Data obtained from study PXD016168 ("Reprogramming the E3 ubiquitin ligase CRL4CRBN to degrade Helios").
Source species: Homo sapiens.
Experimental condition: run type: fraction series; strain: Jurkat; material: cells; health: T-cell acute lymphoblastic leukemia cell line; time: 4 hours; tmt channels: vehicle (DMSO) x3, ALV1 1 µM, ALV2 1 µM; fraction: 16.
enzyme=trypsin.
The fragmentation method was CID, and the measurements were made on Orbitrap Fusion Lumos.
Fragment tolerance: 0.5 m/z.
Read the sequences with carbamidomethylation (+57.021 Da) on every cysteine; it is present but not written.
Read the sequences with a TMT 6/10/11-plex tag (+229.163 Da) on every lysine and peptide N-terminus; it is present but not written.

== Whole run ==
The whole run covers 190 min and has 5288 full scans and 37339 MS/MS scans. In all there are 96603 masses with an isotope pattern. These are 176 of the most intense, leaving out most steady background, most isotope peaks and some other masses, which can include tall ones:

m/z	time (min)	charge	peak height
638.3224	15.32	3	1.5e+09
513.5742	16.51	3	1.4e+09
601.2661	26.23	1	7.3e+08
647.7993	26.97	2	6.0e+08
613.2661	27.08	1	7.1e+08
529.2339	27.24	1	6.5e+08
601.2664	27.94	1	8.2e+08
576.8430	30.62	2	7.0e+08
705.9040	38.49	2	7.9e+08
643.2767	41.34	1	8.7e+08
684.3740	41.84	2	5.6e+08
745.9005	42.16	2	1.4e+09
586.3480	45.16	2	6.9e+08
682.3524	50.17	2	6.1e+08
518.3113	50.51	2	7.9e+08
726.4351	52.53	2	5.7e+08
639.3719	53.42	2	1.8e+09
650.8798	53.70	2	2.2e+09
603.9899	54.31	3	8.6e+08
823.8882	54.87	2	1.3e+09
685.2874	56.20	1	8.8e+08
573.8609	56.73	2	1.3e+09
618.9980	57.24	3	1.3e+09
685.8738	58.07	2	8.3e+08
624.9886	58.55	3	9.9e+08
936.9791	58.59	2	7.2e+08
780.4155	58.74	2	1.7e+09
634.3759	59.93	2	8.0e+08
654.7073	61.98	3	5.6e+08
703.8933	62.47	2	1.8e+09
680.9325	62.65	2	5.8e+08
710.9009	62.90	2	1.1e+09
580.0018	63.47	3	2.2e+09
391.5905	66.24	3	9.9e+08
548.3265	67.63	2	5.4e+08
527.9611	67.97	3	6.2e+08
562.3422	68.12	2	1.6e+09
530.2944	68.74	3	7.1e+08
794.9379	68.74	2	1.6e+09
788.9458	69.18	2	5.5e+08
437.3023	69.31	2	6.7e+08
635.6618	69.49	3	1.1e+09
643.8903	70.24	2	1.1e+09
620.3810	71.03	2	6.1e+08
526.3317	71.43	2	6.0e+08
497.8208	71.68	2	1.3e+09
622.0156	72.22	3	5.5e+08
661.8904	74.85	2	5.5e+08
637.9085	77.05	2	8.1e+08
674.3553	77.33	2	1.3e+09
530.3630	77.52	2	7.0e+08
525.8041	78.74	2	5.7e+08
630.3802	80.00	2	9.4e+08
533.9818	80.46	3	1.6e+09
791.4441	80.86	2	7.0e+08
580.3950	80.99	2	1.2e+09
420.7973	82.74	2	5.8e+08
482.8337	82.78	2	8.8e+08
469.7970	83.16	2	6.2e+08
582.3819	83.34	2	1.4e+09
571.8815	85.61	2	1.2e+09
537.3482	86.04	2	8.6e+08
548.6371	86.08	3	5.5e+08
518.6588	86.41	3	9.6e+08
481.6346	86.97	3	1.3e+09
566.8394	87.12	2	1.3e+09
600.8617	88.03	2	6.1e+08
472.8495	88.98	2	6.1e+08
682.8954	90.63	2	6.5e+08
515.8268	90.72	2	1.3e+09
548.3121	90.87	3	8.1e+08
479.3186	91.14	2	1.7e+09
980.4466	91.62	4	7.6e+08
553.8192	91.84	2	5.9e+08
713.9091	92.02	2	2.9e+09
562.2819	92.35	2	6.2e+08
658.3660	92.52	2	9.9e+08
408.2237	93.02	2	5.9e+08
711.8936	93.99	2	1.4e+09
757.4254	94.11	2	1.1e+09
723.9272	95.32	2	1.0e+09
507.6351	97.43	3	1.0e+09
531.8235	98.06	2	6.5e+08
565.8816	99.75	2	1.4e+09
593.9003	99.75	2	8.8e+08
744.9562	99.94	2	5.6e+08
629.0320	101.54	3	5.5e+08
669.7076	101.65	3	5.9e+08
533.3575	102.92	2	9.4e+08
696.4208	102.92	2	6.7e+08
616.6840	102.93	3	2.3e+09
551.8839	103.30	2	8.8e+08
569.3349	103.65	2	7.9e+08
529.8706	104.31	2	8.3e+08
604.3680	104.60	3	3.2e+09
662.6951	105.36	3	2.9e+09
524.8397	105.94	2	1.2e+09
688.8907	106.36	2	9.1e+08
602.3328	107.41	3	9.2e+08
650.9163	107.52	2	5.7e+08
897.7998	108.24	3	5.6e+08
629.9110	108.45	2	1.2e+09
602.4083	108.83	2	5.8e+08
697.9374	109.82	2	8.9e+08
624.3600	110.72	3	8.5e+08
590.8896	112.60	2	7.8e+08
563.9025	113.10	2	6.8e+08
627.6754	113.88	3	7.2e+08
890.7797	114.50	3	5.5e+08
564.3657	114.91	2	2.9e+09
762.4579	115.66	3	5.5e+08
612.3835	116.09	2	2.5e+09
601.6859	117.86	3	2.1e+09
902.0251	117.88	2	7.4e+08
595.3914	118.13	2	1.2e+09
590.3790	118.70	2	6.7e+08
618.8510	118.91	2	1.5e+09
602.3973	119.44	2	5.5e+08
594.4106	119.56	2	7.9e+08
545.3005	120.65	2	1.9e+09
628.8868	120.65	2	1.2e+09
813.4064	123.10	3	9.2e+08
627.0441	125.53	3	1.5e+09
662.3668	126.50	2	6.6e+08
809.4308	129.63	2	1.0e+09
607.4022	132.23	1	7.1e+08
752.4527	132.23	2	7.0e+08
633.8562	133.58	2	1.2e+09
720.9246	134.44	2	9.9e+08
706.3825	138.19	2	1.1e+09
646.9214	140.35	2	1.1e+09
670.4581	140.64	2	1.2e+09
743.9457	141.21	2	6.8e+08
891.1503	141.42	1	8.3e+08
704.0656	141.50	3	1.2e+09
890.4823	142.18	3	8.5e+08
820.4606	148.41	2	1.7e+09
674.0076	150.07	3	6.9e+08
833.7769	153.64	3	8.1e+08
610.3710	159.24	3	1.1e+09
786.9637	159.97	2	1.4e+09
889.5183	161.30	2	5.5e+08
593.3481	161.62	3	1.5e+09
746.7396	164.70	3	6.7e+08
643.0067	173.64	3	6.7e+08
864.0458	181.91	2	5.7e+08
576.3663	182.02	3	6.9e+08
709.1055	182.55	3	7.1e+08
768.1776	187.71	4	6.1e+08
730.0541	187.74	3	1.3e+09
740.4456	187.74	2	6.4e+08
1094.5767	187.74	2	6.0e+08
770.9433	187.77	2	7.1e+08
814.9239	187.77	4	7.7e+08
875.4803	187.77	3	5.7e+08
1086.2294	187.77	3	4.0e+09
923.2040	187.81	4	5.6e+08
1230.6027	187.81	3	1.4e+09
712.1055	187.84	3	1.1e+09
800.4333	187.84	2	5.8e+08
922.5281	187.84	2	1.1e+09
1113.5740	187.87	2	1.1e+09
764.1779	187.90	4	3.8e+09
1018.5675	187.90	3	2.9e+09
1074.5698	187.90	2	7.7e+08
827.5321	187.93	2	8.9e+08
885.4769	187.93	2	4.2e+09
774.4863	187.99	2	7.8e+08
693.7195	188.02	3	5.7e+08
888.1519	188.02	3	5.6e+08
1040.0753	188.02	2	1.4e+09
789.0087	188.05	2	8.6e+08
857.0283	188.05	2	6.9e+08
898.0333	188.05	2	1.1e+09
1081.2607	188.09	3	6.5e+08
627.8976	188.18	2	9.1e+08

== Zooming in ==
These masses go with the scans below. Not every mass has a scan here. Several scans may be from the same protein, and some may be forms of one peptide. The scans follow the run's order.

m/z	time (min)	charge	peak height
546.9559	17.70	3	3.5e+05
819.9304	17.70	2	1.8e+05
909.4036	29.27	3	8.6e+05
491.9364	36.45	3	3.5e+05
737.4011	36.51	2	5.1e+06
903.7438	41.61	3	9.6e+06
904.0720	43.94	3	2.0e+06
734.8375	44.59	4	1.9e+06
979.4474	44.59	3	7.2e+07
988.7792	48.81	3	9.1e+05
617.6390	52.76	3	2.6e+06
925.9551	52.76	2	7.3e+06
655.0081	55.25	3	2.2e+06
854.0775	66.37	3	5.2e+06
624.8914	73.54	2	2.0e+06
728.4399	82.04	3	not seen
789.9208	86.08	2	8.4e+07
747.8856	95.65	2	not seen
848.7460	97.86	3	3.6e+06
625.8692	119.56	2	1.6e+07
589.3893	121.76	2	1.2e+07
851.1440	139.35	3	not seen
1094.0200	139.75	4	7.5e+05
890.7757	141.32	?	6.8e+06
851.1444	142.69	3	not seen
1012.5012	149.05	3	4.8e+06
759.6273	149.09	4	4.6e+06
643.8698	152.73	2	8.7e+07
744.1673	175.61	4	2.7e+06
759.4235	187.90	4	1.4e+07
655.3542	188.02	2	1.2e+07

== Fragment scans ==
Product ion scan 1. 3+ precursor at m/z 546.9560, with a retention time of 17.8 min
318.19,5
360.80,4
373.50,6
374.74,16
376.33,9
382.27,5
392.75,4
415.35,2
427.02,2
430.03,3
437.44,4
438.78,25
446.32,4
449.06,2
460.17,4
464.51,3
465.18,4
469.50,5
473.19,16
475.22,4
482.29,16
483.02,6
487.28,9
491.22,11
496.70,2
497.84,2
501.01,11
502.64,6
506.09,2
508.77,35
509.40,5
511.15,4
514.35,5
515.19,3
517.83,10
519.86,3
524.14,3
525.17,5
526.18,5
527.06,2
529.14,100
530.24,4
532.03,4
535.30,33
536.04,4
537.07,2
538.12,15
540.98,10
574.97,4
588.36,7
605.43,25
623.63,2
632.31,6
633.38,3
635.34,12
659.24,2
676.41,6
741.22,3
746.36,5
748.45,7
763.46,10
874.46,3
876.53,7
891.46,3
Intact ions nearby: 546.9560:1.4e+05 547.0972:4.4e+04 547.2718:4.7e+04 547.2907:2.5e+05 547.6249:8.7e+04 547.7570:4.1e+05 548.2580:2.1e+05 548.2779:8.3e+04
Peptide: SGNM[+15.9949]IQSANDK (near certain)
Annotation:
m/z 376.33: y1 +K
m/z 491.22: y2 +D
m/z 605.43: y3 +N
m/z 676.41: y4 +A
m/z 763.46: y5 +S
m/z 382.27: y5²⁺
m/z 891.46: y6 +Q
m/z 446.32: y6²⁺
m/z 635.34: b4
m/z 748.45: b5 +I
m/z 374.74: b5²⁺
m/z 876.53: b6 +Q
m/z 438.78: b6²⁺
m/z 482.29: b7²⁺ +S
m/z 517.83: b8²⁺ +A
m/z 508.77: b8-H2O²⁺
m/z 473.19: b7-H2O²⁺ or y2-H2O
m/z 540.98: prec-H2O³⁺

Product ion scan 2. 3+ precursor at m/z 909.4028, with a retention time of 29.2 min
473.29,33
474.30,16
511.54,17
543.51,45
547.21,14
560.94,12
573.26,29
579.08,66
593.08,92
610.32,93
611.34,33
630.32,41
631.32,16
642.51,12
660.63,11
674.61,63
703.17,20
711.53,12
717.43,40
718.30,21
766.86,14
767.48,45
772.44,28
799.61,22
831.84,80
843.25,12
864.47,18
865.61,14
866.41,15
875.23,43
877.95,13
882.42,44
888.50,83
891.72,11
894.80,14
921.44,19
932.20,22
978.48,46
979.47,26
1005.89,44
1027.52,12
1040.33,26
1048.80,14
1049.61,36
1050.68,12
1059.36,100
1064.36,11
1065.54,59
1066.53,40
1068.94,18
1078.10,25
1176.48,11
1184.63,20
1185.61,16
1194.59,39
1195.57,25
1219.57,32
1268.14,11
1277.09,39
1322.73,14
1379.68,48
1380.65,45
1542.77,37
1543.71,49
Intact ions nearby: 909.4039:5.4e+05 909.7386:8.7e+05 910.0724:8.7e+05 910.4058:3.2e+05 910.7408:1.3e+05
Peptide: QDHPSSM[+15.9949]GVYGQESGGFSGPGEN[+0.9840]R (likely)
Annotation:
m/z 573.26: y5
m/z 630.32: y6 +G
m/z 717.43: y7 +S
m/z 864.47: y8 +F
m/z 921.44: y9 +G
m/z 978.48: y10 +G
m/z 1065.54: y11 +S
m/z 1194.59: y12 +E
m/z 1322.73: y13 +Q
m/z 1379.68: y14 +G
m/z 1542.77: y15 +Y
m/z 1059.36: y21²⁺
m/z 473.29: b2 +QD
m/z 610.32: b3 +H
m/z 543.51: b8²⁺
m/z 1184.63: b9 +V
m/z 593.08: b9²⁺
m/z 674.61: b10²⁺ +Y
m/z 703.17: b11²⁺ +G
m/z 766.86: b12²⁺ +Q
m/z 831.84: b13²⁺ +E
m/z 875.23: b14²⁺ +S
m/z 932.20: b16²⁺ +GG
m/z 1005.89: b17²⁺ +F
m/z 611.34: b3 M+1
m/z 631.32: y6 M+1
m/z 718.30: y7 M+1
m/z 979.47: y10 M+1
m/z 1066.53: y11 M+1
m/z 1185.61: b9 M+1
m/z 1195.57: y12 M+1
m/z 1380.65: y14 M+1

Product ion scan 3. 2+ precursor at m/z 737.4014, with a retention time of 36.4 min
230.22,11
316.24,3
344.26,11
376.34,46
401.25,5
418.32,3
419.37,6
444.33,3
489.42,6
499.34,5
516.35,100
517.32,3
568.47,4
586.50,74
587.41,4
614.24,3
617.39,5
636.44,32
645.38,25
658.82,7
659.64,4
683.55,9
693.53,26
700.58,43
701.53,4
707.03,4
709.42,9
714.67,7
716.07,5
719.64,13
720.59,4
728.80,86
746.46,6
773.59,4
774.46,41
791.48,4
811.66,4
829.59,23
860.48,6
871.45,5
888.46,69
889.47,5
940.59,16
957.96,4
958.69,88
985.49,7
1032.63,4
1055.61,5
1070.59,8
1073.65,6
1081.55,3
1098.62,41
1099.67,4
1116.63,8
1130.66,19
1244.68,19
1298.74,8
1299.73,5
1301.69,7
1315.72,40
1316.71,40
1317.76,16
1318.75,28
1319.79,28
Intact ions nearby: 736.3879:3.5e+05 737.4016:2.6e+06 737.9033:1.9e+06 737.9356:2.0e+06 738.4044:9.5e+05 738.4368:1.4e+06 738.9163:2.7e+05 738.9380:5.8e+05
Peptide: NGDEENPLK (near certain)
Annotation:
m/z 376.34: y1 +K
m/z 489.42: y2 +L
m/z 586.50: y3 +P
m/z 700.58: y4 +N
m/z 829.59: y5 +E
m/z 958.69: y6 +E
m/z 1073.65: y7 +D
m/z 1130.66: y8 +G
m/z 344.26: b1 +N
m/z 401.25: b2 +G
m/z 516.35: b3 +D
m/z 645.38: b4 +E
m/z 774.46: b5 +E
m/z 888.46: b6 +N
m/z 985.49: b7 +P
m/z 1098.62: b8 +L
m/z 568.47: y3-H2O
m/z 683.55: y4-NH3
m/z 811.66: y5-H2O
m/z 940.59: y6-H2O
m/z 1055.61: y7-H2O
m/z 499.34: b3-NH3
m/z 871.45: b6-NH3
m/z 1081.55: b8-NH3
m/z 316.24: a1
m/z 617.39: a4
m/z 746.46: a5
m/z 860.48: a6
m/z 1070.59: a8
m/z 728.80: prec-H2O²⁺
m/z 517.32: b3 M+1
m/z 587.41: y3 M+1
m/z 701.53: y4 M+1
m/z 889.47: b6 M+1
m/z 1099.67: b8 M+1

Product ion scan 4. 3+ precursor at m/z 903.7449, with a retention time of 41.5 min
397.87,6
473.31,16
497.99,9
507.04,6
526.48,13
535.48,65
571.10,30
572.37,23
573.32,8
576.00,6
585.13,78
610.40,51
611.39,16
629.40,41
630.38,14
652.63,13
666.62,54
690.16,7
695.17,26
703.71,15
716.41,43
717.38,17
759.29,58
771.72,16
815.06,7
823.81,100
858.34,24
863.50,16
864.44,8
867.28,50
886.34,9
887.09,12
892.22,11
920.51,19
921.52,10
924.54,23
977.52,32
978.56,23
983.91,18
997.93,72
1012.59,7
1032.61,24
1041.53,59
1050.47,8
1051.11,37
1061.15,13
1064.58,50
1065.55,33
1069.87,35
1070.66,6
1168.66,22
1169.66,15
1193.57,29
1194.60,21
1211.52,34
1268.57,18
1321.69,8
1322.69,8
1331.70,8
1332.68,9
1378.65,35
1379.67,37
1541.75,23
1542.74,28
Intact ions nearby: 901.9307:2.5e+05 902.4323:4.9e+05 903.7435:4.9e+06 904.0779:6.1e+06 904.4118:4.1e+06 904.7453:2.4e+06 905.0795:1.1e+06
Peptide: QDHPSSMGVYGQESGGFSGPGENR (near certain)
Annotation:
m/z 572.37: y5
m/z 629.40: y6 +G
m/z 716.41: y7 +S
m/z 863.50: y8 +F
m/z 920.51: y9 +G
m/z 977.52: y10 +G
m/z 1064.58: y11 +S
m/z 1193.57: y12 +E
m/z 1321.69: y13 +Q
m/z 1378.65: y14 +G
m/z 690.16: y14²⁺
m/z 1541.75: y15 +Y
m/z 771.72: y15²⁺
m/z 1050.47: y21²⁺
m/z 473.31: b2 +QD
m/z 610.40: b3 +H
m/z 397.87: b5²⁺ +PS
m/z 1012.59: b7 +SM
m/z 507.04: b7²⁺
m/z 535.48: b8²⁺ +G
m/z 1168.66: b9 +V
m/z 585.13: b9²⁺
m/z 1331.70: b10 +Y
m/z 666.62: b10²⁺
m/z 695.17: b11²⁺ +G
m/z 759.29: b12²⁺ +Q
m/z 823.81: b13²⁺ +E
m/z 867.28: b14²⁺ +S
m/z 997.93: b17²⁺ +GGF
m/z 1069.87: b19²⁺ +SG
m/z 1211.52: b22²⁺ +PGE
m/z 576.00: b9-H2O²⁺
m/z 573.32: y5 M+1
m/z 630.38: y6 M+1
m/z 717.38: y7 M+1
m/z 921.52: y9 M+1
m/z 978.56: y10 M+1
m/z 1065.55: y11 M+1
m/z 1169.66: b9 M+1
m/z 1194.60: y12 M+1
m/z 1322.69: y13 M+1
m/z 1332.68: b10 M+1
m/z 1379.67: y14 M+1

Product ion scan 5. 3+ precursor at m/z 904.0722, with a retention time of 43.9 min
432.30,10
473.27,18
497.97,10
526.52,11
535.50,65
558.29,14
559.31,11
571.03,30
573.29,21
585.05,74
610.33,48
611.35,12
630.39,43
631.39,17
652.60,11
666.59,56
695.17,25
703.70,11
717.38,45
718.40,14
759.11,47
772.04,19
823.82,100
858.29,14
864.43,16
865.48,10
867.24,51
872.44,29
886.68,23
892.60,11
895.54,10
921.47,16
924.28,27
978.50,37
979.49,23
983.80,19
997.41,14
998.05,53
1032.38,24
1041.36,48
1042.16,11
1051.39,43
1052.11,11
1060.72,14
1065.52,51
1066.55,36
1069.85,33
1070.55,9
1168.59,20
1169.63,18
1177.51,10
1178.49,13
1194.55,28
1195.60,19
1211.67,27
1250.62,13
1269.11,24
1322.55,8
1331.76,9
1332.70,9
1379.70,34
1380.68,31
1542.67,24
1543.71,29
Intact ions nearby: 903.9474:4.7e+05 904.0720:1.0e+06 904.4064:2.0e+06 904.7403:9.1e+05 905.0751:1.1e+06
Compared with scan 4, this peptide measures about 0.98 Da heavier. Shared peaks include that scan's b10, b10²⁺, b11²⁺, b12²⁺, b13²⁺, b14²⁺, b19²⁺ and y15²⁺.
Peptide: QDHPSSMGVYGQESGGFSGPGEN[+0.9840]R (very likely)
Annotation:
m/z 573.29: y5
m/z 630.39: y6 +G
m/z 717.38: y7 +S
m/z 864.43: y8 +F
m/z 921.47: y9 +G
m/z 978.50: y10 +G
m/z 1065.52: y11 +S
m/z 1194.55: y12 +E
m/z 1322.55: y13 +Q
m/z 1379.70: y14 +G
m/z 1542.67: y15 +Y
m/z 772.04: y15²⁺
m/z 1051.39: y21²⁺
m/z 473.27: b2 +QD
m/z 610.33: b3 +H
m/z 535.50: b8²⁺
m/z 1168.59: b9 +V
m/z 585.05: b9²⁺
m/z 1331.76: b10 +Y
m/z 666.59: b10²⁺
m/z 695.17: b11²⁺ +G
m/z 759.11: b12²⁺ +Q
m/z 823.82: b13²⁺ +E
m/z 867.24: b14²⁺ +S
m/z 895.54: b15²⁺ +G
m/z 924.28: b16²⁺ +G
m/z 997.41: b17²⁺ +F
m/z 1041.36: b18²⁺ +S
m/z 1069.85: b19²⁺ +G
m/z 886.68: b15-H2O²⁺
m/z 1060.72: b19-H2O²⁺
m/z 611.35: b3 M+1
m/z 631.39: y6 M+1
m/z 718.40: y7 M+1
m/z 865.48: y8 M+1
m/z 979.49: y10 M+1
m/z 1066.55: y11 M+1
m/z 1169.63: b9 M+1
m/z 1195.60: y12 M+1
m/z 1332.70: b10 M+1
m/z 1380.68: y14 M+1
m/z 1543.71: y15 M+1

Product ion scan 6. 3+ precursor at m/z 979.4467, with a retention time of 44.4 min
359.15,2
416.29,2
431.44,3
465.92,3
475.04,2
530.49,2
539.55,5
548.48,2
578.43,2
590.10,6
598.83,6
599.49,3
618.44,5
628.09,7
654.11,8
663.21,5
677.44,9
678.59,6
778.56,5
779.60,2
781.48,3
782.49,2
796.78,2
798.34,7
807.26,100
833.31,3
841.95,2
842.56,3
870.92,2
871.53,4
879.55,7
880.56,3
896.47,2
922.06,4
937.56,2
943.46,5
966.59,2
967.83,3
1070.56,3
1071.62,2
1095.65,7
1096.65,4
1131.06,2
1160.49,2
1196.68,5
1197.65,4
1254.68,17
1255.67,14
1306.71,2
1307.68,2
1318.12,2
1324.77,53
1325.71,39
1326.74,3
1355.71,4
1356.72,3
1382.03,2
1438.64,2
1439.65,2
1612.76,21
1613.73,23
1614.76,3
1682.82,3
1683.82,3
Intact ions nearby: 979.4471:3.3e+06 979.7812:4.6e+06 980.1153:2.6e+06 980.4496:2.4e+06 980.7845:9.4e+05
Peptide: SSSSVTTSETQPCTPSSSDYSDLQR (near certain)
Annotation:
m/z 416.29: y3 +LQR
m/z 618.44: y5 +SD
m/z 781.48: y6 +Y
m/z 896.47: y7 +D
m/z 1070.56: y9 +SS
m/z 1254.68: y11 +PS
m/z 1355.71: y12 +T
m/z 1612.76: y14 +PC
m/z 807.26: y14²⁺
m/z 578.43: b4
m/z 677.44: b5 +V
m/z 778.56: b6 +T
m/z 879.55: b7 +T
m/z 966.59: b8 +S
m/z 1095.65: b9 +E
m/z 1196.68: b10 +T
m/z 1324.77: b11 +Q
m/z 1682.82: b14 +PCT
m/z 841.95: b14²⁺
m/z 1306.71: b11-H2O
m/z 779.60: b6 M+1
m/z 880.56: b7 M+1
m/z 1071.62: y9 M+1
m/z 1096.65: b9 M+1
m/z 1255.67: y11 M+1
m/z 1325.71: b11 M+1
m/z 1356.72: y12 M+1
m/z 1613.73: y14 M+1
m/z 1683.82: b14 M+1

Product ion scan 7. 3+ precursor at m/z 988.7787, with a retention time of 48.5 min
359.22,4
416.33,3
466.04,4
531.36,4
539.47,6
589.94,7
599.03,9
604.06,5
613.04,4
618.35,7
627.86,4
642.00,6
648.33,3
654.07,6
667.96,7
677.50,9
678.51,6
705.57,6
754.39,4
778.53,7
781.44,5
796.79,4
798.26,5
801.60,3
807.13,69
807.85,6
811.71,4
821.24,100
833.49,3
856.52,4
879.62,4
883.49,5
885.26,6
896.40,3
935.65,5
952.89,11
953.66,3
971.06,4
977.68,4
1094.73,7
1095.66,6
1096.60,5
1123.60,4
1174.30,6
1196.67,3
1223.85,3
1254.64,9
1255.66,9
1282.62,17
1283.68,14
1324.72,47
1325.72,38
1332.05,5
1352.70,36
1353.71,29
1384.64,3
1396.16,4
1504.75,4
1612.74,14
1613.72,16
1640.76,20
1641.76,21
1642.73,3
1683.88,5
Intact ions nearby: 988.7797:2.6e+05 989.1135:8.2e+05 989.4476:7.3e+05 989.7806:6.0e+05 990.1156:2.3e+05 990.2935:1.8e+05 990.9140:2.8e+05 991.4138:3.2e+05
Peptide: no peptide assigned

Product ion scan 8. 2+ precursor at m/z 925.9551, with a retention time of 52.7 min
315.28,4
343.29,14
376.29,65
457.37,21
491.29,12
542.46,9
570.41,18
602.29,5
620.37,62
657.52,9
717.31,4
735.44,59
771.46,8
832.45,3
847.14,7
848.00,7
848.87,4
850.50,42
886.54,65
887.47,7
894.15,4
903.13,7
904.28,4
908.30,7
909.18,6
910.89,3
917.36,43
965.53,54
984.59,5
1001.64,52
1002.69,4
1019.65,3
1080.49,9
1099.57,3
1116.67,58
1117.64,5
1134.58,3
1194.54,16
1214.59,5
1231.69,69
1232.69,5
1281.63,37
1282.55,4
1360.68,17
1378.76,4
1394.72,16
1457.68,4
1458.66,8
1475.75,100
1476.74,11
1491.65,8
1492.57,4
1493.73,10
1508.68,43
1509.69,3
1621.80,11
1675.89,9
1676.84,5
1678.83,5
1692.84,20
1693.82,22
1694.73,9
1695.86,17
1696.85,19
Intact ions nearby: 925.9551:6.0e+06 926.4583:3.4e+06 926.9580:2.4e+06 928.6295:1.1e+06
Peptide: INLSNDDDDEDK (near certain)
Annotation:
m/z 376.29: y1 +K
m/z 491.29: y2 +D
m/z 620.37: y3 +E
m/z 735.44: y4 +D
m/z 850.50: y5 +D
m/z 965.53: y6 +D
m/z 1080.49: y7 +D
m/z 1194.54: y8 +N
m/z 1281.63: y9 +S
m/z 1394.72: y10 +L
m/z 1508.68: y11 +N
m/z 343.29: b1 +I
m/z 457.37: b2 +N
m/z 570.41: b3 +L
m/z 657.52: b4 +S
m/z 771.46: b5 +N
m/z 886.54: b6 +D
m/z 1001.64: b7 +D
m/z 1116.67: b8 +D
m/z 1231.69: b9 +D
m/z 1360.68: b10 +E
m/z 1475.75: b11 +D
m/z 832.45: y5-H2O
m/z 1491.65: y11-NH3
m/z 984.59: b7-NH3
m/z 1099.57: b8-NH3
m/z 1214.59: b9-NH3
m/z 1457.68: b11-H2O
m/z 1458.66: b11-NH3
m/z 315.28: a1
m/z 542.46: a3
m/z 917.36: prec-H2O²⁺
m/z 887.47: b6 M+1
m/z 1002.69: b7 M+1
m/z 1117.64: b8 M+1
m/z 1232.69: b9 M+1
m/z 1282.55: y9 M+1
m/z 1476.74: b11 M+1
m/z 1492.57: y11-NH3 M+1
m/z 1509.69: y11 M+1

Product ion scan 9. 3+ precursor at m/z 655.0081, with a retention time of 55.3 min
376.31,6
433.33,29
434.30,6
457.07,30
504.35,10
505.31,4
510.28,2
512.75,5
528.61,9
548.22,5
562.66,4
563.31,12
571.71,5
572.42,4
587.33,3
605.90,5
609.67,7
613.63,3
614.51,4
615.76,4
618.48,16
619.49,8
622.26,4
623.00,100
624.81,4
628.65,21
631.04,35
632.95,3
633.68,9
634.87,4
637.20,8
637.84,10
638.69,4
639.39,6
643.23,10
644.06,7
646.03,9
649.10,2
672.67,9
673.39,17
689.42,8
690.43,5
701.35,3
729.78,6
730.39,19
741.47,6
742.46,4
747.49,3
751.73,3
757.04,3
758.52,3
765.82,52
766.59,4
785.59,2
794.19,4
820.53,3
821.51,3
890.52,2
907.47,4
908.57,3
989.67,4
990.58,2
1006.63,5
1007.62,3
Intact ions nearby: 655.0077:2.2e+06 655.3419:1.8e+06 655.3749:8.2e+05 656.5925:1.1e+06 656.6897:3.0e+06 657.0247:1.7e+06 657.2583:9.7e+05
Peptide: unassigned

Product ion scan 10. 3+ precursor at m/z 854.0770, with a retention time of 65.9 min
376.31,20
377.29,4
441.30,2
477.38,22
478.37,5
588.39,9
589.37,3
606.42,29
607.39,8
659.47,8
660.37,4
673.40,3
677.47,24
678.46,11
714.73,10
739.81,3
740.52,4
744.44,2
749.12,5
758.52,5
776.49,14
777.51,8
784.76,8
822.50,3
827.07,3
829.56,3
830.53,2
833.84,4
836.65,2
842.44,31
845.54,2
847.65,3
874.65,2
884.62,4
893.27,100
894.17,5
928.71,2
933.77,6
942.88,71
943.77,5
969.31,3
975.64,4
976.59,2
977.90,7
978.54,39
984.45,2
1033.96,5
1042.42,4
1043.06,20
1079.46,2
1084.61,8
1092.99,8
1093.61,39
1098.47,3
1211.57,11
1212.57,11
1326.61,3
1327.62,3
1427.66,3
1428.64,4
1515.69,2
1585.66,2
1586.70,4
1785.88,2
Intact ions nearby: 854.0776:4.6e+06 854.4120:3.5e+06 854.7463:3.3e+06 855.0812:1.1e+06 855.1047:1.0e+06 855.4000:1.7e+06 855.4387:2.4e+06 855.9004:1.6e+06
Peptide: SDM[+15.9949]M[+15.9949]EENIDTSAQAVAETK (near certain)
Annotation:
m/z 376.31: y1 +K
m/z 477.38: y2 +T
m/z 606.42: y3 +E
m/z 677.47: y4 +A
m/z 776.49: y5 +V
m/z 847.65: y6 +A
m/z 975.64: y7 +Q
m/z 984.45: b6
m/z 1098.47: b7 +N
m/z 1211.57: b8 +I
m/z 1326.61: b9 +D
m/z 1427.66: b10 +T
m/z 714.73: b10²⁺
m/z 1585.66: b12 +SA
m/z 893.27: b14²⁺ +QA
m/z 942.88: b15²⁺ +V
m/z 977.90: b16²⁺ +A
m/z 1042.42: b17²⁺ +E
m/z 1092.99: b18²⁺ +T
m/z 588.39: y3-H2O
m/z 659.47: y4-H2O
m/z 758.52: y5-H2O
m/z 829.56: y6-H2O
m/z 377.29: y1 M+1
m/z 478.37: y2 M+1
m/z 607.39: y3 M+1
m/z 660.37: y4-H2O M+1
m/z 678.46: y4 M+1
m/z 777.51: y5 M+1
m/z 976.59: y7 M+1
m/z 1327.62: b9 M+1

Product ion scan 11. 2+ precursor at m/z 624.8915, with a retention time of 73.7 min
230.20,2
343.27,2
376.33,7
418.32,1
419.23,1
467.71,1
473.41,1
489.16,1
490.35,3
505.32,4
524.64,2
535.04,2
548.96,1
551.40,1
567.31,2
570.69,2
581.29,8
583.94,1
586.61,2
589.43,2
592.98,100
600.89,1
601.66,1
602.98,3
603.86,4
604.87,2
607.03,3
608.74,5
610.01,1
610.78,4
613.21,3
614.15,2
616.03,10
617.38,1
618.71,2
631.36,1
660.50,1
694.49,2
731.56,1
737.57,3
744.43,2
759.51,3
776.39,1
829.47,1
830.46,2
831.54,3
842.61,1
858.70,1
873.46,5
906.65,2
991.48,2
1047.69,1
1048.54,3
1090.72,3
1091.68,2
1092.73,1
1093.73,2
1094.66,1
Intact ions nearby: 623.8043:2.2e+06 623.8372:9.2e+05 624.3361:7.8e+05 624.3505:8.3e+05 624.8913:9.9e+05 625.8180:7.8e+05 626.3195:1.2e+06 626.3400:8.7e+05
Peptide: LM[+15.9949]GIVNK (very likely); or LM[+15.9949]VNLGK (long shot)
More than one peptide fits the precursor and some of the fragments.
Annotation (top candidate):
m/z 376.33: y1 +K
m/z 873.46: b6
m/z 616.03: prec-H2O²⁺

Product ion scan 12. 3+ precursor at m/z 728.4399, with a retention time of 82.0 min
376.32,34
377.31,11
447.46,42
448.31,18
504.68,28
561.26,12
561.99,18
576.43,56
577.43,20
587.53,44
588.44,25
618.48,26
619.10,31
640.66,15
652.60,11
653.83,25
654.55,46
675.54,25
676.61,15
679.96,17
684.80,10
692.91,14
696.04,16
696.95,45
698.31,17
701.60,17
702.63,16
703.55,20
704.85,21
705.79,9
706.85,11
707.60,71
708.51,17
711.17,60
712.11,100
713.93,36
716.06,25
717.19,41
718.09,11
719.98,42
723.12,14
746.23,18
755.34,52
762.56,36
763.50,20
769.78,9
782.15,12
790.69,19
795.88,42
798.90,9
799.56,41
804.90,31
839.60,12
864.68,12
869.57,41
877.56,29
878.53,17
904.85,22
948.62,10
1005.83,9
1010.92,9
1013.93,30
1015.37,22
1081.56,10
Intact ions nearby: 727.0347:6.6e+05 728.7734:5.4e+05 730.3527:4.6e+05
Peptide: KPPLLNNADSVQ[+0.9840]AK (very likely)
Annotation:
m/z 376.32: y1 +K
m/z 447.46: y2 +A
m/z 576.43: y3 +Q[+0.9840]
m/z 675.54: y4 +V
m/z 762.56: y5 +S
m/z 877.56: y6 +D
m/z 948.62: y7 +A
m/z 587.53: b1 +K
m/z 504.68: b5²⁺
m/z 618.48: b7²⁺ +NN
m/z 755.34: b10²⁺ +ADS
m/z 804.90: b11²⁺ +V
m/z 904.85: b13²⁺ +Q[+0.9840]A
m/z 746.23: b10-H2O²⁺
m/z 377.31: y1 M+1
m/z 448.31: y2 M+1
m/z 577.43: y3 M+1
m/z 763.50: y5 M+1
m/z 878.53: y6 M+1

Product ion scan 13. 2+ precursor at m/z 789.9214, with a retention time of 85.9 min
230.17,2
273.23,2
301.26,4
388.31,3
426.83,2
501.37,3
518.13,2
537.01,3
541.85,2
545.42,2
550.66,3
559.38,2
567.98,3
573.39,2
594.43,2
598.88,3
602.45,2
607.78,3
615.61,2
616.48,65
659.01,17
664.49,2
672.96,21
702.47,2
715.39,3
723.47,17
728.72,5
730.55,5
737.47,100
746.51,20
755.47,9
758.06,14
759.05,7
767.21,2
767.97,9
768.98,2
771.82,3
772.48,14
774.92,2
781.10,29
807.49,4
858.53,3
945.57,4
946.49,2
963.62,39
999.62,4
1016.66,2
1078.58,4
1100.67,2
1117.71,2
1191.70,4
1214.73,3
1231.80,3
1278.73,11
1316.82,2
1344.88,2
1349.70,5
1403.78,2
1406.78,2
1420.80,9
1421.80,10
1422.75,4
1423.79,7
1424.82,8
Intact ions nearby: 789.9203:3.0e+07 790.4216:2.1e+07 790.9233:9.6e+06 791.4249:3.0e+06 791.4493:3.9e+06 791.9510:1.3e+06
Peptide: ASLDRPFTNLES (near certain)
Annotation:
m/z 807.49: y7
m/z 963.62: y8 +R
m/z 1078.58: y9 +D
m/z 1191.70: y10 +L
m/z 1278.73: y11 +S
m/z 301.26: b1 +A
m/z 388.31: b2 +S
m/z 501.37: b3 +L
m/z 616.48: b4 +D
m/z 772.48: b5 +R
m/z 1016.66: b7 +PF
m/z 1117.71: b8 +T
m/z 1231.80: b9 +N
m/z 1344.88: b10 +L
m/z 672.96: b10²⁺
m/z 737.47: b11²⁺ +E
m/z 945.57: y8-H2O
m/z 755.47: b5-NH3
m/z 999.62: b7-NH3
m/z 1100.67: b8-NH3
m/z 1214.73: b9-NH3
m/z 781.10: prec-H2O²⁺

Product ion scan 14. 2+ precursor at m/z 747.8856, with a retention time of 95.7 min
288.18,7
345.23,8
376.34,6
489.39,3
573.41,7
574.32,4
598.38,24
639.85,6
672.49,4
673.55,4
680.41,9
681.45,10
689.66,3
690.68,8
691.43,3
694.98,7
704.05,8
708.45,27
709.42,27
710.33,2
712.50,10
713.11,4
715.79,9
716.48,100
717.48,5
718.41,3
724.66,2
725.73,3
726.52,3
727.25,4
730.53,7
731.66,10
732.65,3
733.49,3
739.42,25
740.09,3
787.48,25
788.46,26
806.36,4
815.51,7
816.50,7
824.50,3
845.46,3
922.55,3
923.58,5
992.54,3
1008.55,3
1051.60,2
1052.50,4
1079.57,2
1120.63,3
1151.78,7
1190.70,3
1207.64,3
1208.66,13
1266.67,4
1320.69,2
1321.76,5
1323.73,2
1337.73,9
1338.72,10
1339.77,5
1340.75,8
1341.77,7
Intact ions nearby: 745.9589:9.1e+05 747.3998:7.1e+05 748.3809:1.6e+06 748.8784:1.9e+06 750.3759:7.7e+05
Peptide: DVEVDGFSELR (near certain)
Annotation:
m/z 288.18: y2 +LR
m/z 708.45: y6
m/z 922.55: y8 +VD
m/z 1051.60: y9 +E
m/z 345.23: b1 +D
m/z 573.41: b3 +VE
m/z 672.49: b4 +V
m/z 787.48: b5 +D
m/z 1207.64: b9
m/z 1320.69: b10 +L
m/z 806.36: y7-NH3
m/z 816.50: a6

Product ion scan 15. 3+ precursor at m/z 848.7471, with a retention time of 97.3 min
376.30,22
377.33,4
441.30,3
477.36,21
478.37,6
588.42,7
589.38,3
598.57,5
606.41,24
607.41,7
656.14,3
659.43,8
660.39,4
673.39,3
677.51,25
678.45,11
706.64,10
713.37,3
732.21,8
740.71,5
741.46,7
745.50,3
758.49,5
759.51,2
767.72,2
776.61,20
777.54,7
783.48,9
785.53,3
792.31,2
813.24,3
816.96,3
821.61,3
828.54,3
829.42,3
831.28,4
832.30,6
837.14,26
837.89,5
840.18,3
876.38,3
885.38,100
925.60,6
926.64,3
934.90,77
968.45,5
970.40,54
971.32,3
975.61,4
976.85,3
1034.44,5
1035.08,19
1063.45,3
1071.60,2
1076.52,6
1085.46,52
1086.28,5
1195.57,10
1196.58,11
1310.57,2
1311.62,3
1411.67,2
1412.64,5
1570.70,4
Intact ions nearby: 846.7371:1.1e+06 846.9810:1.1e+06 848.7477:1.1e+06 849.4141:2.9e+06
Compared with scan 10, this peptide measures about 15.99 Da lighter. Recurring here: that scan's y1, y2, y3, y4, y5 and y7. Shifted by that mass, divided by the ion's charge: scan 10's b6 to 968.45, b8 to 1195.57, b9 to 1310.57, b10 to 1411.67, b10²⁺ to 706.64.
Peptide: SDMM[+15.9949]EENIDTSAQAVAETK (toss-up); or SDM[+15.9949]MEENIDTSAQAVAETK (toss-up)
The fragments leave the site open.
Annotation (top candidate):
m/z 376.30: y1 +K
m/z 477.36: y2 +T
m/z 606.41: y3 +E
m/z 677.51: y4 +A
m/z 776.61: y5 +V
m/z 975.61: y7 +QA
m/z 968.45: b6
m/z 1195.57: b8 +NI
m/z 1310.57: b9 +D
m/z 1411.67: b10 +T
m/z 706.64: b10²⁺
m/z 785.53: b12²⁺ +SA
m/z 885.38: b14²⁺ +QA
m/z 934.90: b15²⁺ +V
m/z 970.40: b16²⁺ +A
m/z 1085.46: b18²⁺ +ET
m/z 588.42: y3-H2O
m/z 659.43: y4-H2O
m/z 758.49: y5-H2O
m/z 925.60: b15-H2O²⁺
m/z 377.33: y1 M+1
m/z 478.37: y2 M+1
m/z 607.41: y3 M+1
m/z 678.45: y4 M+1
m/z 777.54: y5 M+1

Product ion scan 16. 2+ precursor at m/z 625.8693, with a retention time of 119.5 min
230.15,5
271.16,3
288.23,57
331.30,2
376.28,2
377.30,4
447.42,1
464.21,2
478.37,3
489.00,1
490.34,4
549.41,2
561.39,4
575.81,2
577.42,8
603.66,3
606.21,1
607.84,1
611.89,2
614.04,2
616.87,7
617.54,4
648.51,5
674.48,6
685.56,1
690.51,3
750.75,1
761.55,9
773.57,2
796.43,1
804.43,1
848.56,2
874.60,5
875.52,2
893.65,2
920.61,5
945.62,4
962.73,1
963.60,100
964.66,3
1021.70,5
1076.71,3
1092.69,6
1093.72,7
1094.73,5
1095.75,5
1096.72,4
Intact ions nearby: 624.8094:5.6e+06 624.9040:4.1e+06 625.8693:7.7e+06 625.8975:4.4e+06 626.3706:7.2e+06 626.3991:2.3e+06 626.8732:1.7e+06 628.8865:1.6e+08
Peptide: TFVALSDLR (near certain)
Annotation:
m/z 288.23: y2 +LR
m/z 490.34: y4 +SD
m/z 674.48: y6 +AL
m/z 920.61: y8 +FV
m/z 478.37: b2 +TF
m/z 577.42: b3 +V
m/z 648.51: b4 +A
m/z 761.55: b5 +L
m/z 848.56: b6 +S
m/z 963.60: b7 +D
m/z 1076.71: b8 +L
m/z 271.16: y2-NH3
m/z 945.62: b7-H2O
m/z 616.87: prec-H2O²⁺
m/z 964.66: b7 M+1

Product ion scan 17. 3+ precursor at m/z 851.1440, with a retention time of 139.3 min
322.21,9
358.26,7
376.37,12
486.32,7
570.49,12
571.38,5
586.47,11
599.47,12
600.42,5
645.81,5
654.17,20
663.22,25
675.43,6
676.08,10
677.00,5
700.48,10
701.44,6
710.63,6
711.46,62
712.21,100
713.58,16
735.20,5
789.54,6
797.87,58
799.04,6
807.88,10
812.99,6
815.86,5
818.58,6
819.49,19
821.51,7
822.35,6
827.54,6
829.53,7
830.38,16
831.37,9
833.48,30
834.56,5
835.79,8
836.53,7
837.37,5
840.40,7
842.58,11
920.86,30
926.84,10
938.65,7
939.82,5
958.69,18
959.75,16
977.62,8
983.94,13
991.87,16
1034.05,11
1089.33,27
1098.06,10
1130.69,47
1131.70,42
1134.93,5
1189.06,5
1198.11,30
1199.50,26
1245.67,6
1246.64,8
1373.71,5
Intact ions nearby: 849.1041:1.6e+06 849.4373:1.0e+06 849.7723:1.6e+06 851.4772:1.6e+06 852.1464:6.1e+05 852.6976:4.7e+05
Relative to scan 3, this peptide measures about 1077.62 Da heavier. Shared peaks include scan 3's y1, y3, y4, y5, y6 and y8.
Peptide: QQLIPELVRN[+0.9840]GDEENPLK (near certain)
Annotation:
m/z 376.37: y1 +K
m/z 586.47: y3 +PL
m/z 700.48: y4 +N
m/z 829.53: y5 +E
m/z 958.69: y6 +E
m/z 1130.69: y8 +GD
m/z 1245.67: y9 +N[+0.9840]
m/z 807.88: y12²⁺ +LVR
m/z 920.86: y14²⁺ +PE
m/z 1034.05: y16²⁺ +LI
m/z 1098.06: y17²⁺ +Q
m/z 358.26: b1 +Q
m/z 486.32: b2 +Q
m/z 599.47: b3 +L
m/z 938.65: b6 +IPE
m/z 654.17: b9²⁺ +LVR
m/z 711.46: b10²⁺ +N[+0.9840]
m/z 797.87: b12²⁺ +GD
m/z 926.84: b14²⁺ +EE
m/z 983.94: b15²⁺ +N
m/z 600.42: b3 M+1
m/z 939.82: b6 M+1
m/z 1131.70: y8 M+1

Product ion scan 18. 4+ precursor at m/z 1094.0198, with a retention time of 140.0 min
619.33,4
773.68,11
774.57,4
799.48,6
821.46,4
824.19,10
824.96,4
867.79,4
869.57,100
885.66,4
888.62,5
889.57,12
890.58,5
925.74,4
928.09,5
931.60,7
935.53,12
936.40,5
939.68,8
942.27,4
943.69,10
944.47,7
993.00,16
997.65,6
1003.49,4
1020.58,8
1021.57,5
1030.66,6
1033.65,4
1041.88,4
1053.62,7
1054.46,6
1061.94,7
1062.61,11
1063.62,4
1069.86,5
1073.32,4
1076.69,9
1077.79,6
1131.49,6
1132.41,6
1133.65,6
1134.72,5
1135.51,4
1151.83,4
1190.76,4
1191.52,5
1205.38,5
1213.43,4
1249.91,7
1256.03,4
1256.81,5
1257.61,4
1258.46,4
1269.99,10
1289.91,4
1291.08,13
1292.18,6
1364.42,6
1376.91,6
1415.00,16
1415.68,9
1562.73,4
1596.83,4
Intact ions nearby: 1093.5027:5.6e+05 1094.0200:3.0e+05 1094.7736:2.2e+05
Peptide: SSEESADPVTGSSENAVSSSELMSQTPSEVLGTNENEK as its M+1 isotope (very likely)
Annotation:
m/z 619.33: y3 +NEK
m/z 1020.58: y7
m/z 773.68: y12²⁺
m/z 824.19: y13²⁺ +T
m/z 1205.38: y20²⁺
m/z 935.53: b7
m/z 1131.49: b9 +PV
m/z 889.57: b16²⁺
m/z 1190.76: b22²⁺
m/z 1003.49: y7-NH3
m/z 1291.08: b24-H2O²⁺ or b24-NH3²⁺
m/z 936.40: b7 M+1
m/z 1021.57: y7 M+1

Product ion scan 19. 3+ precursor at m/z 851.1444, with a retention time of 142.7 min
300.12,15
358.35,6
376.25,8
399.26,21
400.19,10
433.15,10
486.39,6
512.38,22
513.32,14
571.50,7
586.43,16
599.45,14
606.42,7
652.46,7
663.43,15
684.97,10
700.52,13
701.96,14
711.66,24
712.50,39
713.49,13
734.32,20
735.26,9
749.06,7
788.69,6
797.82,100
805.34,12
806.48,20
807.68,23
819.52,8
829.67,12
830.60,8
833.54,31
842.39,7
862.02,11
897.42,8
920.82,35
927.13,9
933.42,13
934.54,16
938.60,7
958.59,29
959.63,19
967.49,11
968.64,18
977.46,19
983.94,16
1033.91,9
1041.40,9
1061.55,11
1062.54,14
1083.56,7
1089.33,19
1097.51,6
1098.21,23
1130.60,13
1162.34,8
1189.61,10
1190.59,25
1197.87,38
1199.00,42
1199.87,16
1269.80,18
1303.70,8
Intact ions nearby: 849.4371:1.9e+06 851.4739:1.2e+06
The same precursor as scan 17, but 3 min later. Recurring here: that scan's y3, y4, y5, y6, y8, y12²⁺, y14²⁺ and y16²⁺.
Peptide: QQLIPELVRN[+0.9840]GDEENPLK (very likely)
Annotation:
m/z 376.25: y1 +K
m/z 586.43: y3 +PL
m/z 700.52: y4 +N
m/z 829.67: y5 +E
m/z 958.59: y6 +E
m/z 1130.60: y8 +GD
m/z 807.68: y12²⁺
m/z 920.82: y14²⁺ +PE
m/z 977.46: y15²⁺ +I
m/z 1033.91: y16²⁺ +L
m/z 1097.51: y17²⁺ +Q
m/z 486.39: b2 +QQ
m/z 599.45: b3 +L
m/z 712.50: b4 +I
m/z 938.60: b6 +PE
m/z 711.66: b10²⁺
m/z 797.82: b12²⁺ +GD
m/z 862.02: b13²⁺ +E
m/z 983.94: b15²⁺ +EN
m/z 788.69: b12-H2O²⁺
m/z 571.50: a3
m/z 713.49: b4 M+1
m/z 830.60: y5 M+1
m/z 959.63: y6 M+1

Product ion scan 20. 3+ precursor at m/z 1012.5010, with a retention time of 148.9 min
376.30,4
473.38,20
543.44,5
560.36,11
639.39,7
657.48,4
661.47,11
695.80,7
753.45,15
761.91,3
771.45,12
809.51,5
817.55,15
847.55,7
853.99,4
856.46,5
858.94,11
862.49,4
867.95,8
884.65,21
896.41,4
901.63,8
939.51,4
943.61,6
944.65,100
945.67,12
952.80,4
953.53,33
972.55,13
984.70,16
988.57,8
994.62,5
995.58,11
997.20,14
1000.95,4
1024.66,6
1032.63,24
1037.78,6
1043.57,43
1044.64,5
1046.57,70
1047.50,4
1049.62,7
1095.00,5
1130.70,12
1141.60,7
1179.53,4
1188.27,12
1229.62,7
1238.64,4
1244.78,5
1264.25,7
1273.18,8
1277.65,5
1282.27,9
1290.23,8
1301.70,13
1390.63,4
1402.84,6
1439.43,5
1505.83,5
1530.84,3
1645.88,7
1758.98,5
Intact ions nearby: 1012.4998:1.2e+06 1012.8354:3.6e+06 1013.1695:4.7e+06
Peptide: AGCQYYAPHLDQTGNWPWTSPK (near certain)
Annotation:
m/z 376.30: y1 +K
m/z 473.38: y2 +P
m/z 560.36: y3 +S
m/z 661.47: y4 +T
m/z 847.55: y5 +W
m/z 944.65: y6 +P
m/z 1130.70: y7 +W
m/z 1244.78: y8 +N
m/z 1301.70: y9 +G
m/z 1402.84: y10 +T
m/z 1530.84: y11 +Q
m/z 1645.88: y12 +D
m/z 1758.98: y13 +L
m/z 997.20: y15²⁺ +PH
m/z 1032.63: y16²⁺ +A
m/z 809.51: b5
m/z 972.55: b6 +Y
m/z 1043.57: b7 +A
m/z 1277.65: b9 +PH
m/z 639.39: b9²⁺
m/z 1390.63: b10 +L
m/z 1505.83: b11 +D
m/z 753.45: b11²⁺
m/z 817.55: b12²⁺ +Q
m/z 867.95: b13²⁺ +T
m/z 896.41: b14²⁺ +G
m/z 953.53: b15²⁺ +N
m/z 1046.57: b16²⁺ +W
m/z 1095.00: b17²⁺ +P
m/z 1188.27: b18²⁺ +W
m/z 1238.64: b19²⁺ +T
m/z 1282.27: b20²⁺ +S
m/z 543.44: y3-NH3
m/z 939.51: y14-H2O²⁺
m/z 858.94: b13-H2O²⁺
m/z 1229.62: b19-H2O²⁺
m/z 1273.18: b20-H2O²⁺
m/z 945.67: y6 M+1
m/z 1044.64: b7 M+1

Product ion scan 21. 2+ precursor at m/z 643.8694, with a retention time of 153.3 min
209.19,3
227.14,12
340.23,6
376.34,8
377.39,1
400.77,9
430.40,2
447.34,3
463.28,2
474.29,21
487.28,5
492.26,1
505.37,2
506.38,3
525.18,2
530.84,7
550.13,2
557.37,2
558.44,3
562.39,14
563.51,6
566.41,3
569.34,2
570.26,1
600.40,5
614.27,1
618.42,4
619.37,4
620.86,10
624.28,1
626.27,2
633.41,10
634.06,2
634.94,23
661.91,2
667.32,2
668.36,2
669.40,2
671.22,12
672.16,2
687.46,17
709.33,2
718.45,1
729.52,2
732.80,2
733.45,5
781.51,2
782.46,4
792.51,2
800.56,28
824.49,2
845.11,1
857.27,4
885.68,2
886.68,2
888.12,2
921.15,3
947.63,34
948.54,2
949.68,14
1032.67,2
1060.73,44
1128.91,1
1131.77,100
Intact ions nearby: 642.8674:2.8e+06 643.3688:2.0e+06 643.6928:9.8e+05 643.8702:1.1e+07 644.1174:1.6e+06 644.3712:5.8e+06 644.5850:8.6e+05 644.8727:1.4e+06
Peptide: SLQELFLAH (near certain)
Annotation:
m/z 227.14: y2 +AH
m/z 340.23: y3 +L
m/z 487.28: y4 +F
m/z 600.40: y5 +L
m/z 558.44: b3 +SLQ
m/z 687.46: b4 +E
m/z 800.56: b5 +L
m/z 947.63: b6 +F
m/z 1060.73: b7 +L
m/z 1131.77: b8 +A
m/z 209.19: y2-H2O
m/z 782.46: b5-H2O
m/z 634.94: prec-H2O²⁺
m/z 948.54: b6 M+1

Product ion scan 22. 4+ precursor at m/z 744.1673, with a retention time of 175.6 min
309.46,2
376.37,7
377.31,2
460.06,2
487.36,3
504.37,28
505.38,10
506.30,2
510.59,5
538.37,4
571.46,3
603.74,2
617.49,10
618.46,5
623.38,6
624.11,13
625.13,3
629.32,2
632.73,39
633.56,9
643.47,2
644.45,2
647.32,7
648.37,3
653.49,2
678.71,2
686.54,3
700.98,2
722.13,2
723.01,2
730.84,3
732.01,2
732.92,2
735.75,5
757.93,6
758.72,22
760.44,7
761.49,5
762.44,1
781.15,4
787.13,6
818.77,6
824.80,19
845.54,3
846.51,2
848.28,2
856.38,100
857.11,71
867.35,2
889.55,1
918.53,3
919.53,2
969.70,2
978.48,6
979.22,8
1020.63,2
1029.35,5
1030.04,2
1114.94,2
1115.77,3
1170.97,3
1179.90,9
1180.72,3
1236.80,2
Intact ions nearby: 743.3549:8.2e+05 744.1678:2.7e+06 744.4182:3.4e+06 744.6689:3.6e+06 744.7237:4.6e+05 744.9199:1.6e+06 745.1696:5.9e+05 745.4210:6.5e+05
Peptide: VIPSQEHLNGPLPVPFTN[+0.9840]GEIQK (likely); or VIPSQEHLN[+0.9840]GPLPVPFTNGEIQK (long shot)
The fragments leave the site open.
Annotation (top candidate):
m/z 376.37: y1 +K
m/z 504.37: y2 +Q
m/z 617.49: y3 +I
m/z 918.53: y6 +N[+0.9840]GE
m/z 632.73: y9²⁺ +PFT
m/z 787.13: y12²⁺ +LPV
m/z 1020.63: b7
m/z 757.93: b12²⁺
m/z 856.38: b14²⁺ +PV
m/z 487.36: y2-NH3
m/z 1115.77: b8-H2O
m/z 377.31: y1 M+1
m/z 505.38: y2 M+1
m/z 618.46: y3 M+1

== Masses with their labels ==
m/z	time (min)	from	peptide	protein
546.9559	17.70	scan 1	SGNM[+15.9949]IQSANDK	CLASP1
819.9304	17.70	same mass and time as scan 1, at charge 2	SGNM[+15.9949]IQSANDK	CLASP1
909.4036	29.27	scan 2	QDHPSSM[+15.9949]GVYGQESGGFSGPGEN[+0.9840]R (uncertain)	EWSR1, if the peptide is right
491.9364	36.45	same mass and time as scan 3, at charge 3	NGDEENPLK	RBM5
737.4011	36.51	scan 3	NGDEENPLK	RBM5
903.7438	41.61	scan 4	QDHPSSMGVYGQESGGFSGPGENR	EWSR1
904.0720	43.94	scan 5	QDHPSSMGVYGQESGGFSGPGEN[+0.9840]R	EWSR1
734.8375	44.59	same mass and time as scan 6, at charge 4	SSSSVTTSETQPCTPSSSDYSDLQR	VASP
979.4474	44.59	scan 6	SSSSVTTSETQPCTPSSSDYSDLQR	VASP
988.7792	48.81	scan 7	unassigned	-
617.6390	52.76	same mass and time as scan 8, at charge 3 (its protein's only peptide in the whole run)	INLSNDDDDEDK	PBK (rests on one peptide)
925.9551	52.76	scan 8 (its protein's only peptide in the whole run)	INLSNDDDDEDK	PBK (rests on one peptide)
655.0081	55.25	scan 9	unassigned	-
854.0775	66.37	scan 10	SDM[+15.9949]M[+15.9949]EENIDTSAQAVAETK	HMGN5
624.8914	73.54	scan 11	LM[+15.9949]GIVNK	POLR1F
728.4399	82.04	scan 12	KPPLLNNADSVQ[+0.9840]AK	PARP1
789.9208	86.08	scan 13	ASLDRPFTNLES	RPN2
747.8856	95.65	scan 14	DVEVDGFSELR	PARP1
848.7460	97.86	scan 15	SDMM[+15.9949]EENIDTSAQAVAETK (site uncertain)	HMGN5
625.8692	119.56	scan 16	TFVALSDLR	BAG6
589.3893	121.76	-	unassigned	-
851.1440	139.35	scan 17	QQLIPELVRN[+0.9840]GDEENPLK	RBM5
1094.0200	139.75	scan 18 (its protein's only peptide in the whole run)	SSEESADPVTGSSENAVSSSELMSQTPSEVLGTNENEK as its M+1 isotope	ZNF507 (rests on one peptide)
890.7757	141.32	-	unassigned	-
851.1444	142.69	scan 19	QQLIPELVRN[+0.9840]GDEENPLK	RBM5
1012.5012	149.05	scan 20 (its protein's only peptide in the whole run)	AGCQYYAPHLDQTGNWPWTSPK	EPC1 (rests on one peptide)
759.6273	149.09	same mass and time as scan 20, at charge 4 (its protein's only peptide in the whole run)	AGCQYYAPHLDQTGNWPWTSPK	EPC1 (rests on one peptide)
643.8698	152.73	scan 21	SLQELFLAH	PARP1
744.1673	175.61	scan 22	VIPSQEHLNGPLPVPFTN[+0.9840]GEIQK (site uncertain)	NHERF1
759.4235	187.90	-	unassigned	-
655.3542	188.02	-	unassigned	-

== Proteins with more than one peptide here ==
- Scans 3, 17 and 19: 2 peptides of RNA-binding protein 5 (RBM5, P52756). These scans cover residues 596-613 of its 815 residues.
- Scans 12, 14 and 21: 3 peptides of Poly [ADP-ribose] polymerase 1 (PARP1, P09874). These scans cover residues 68-78, 468-476 and 748-761 of its 1014 residues.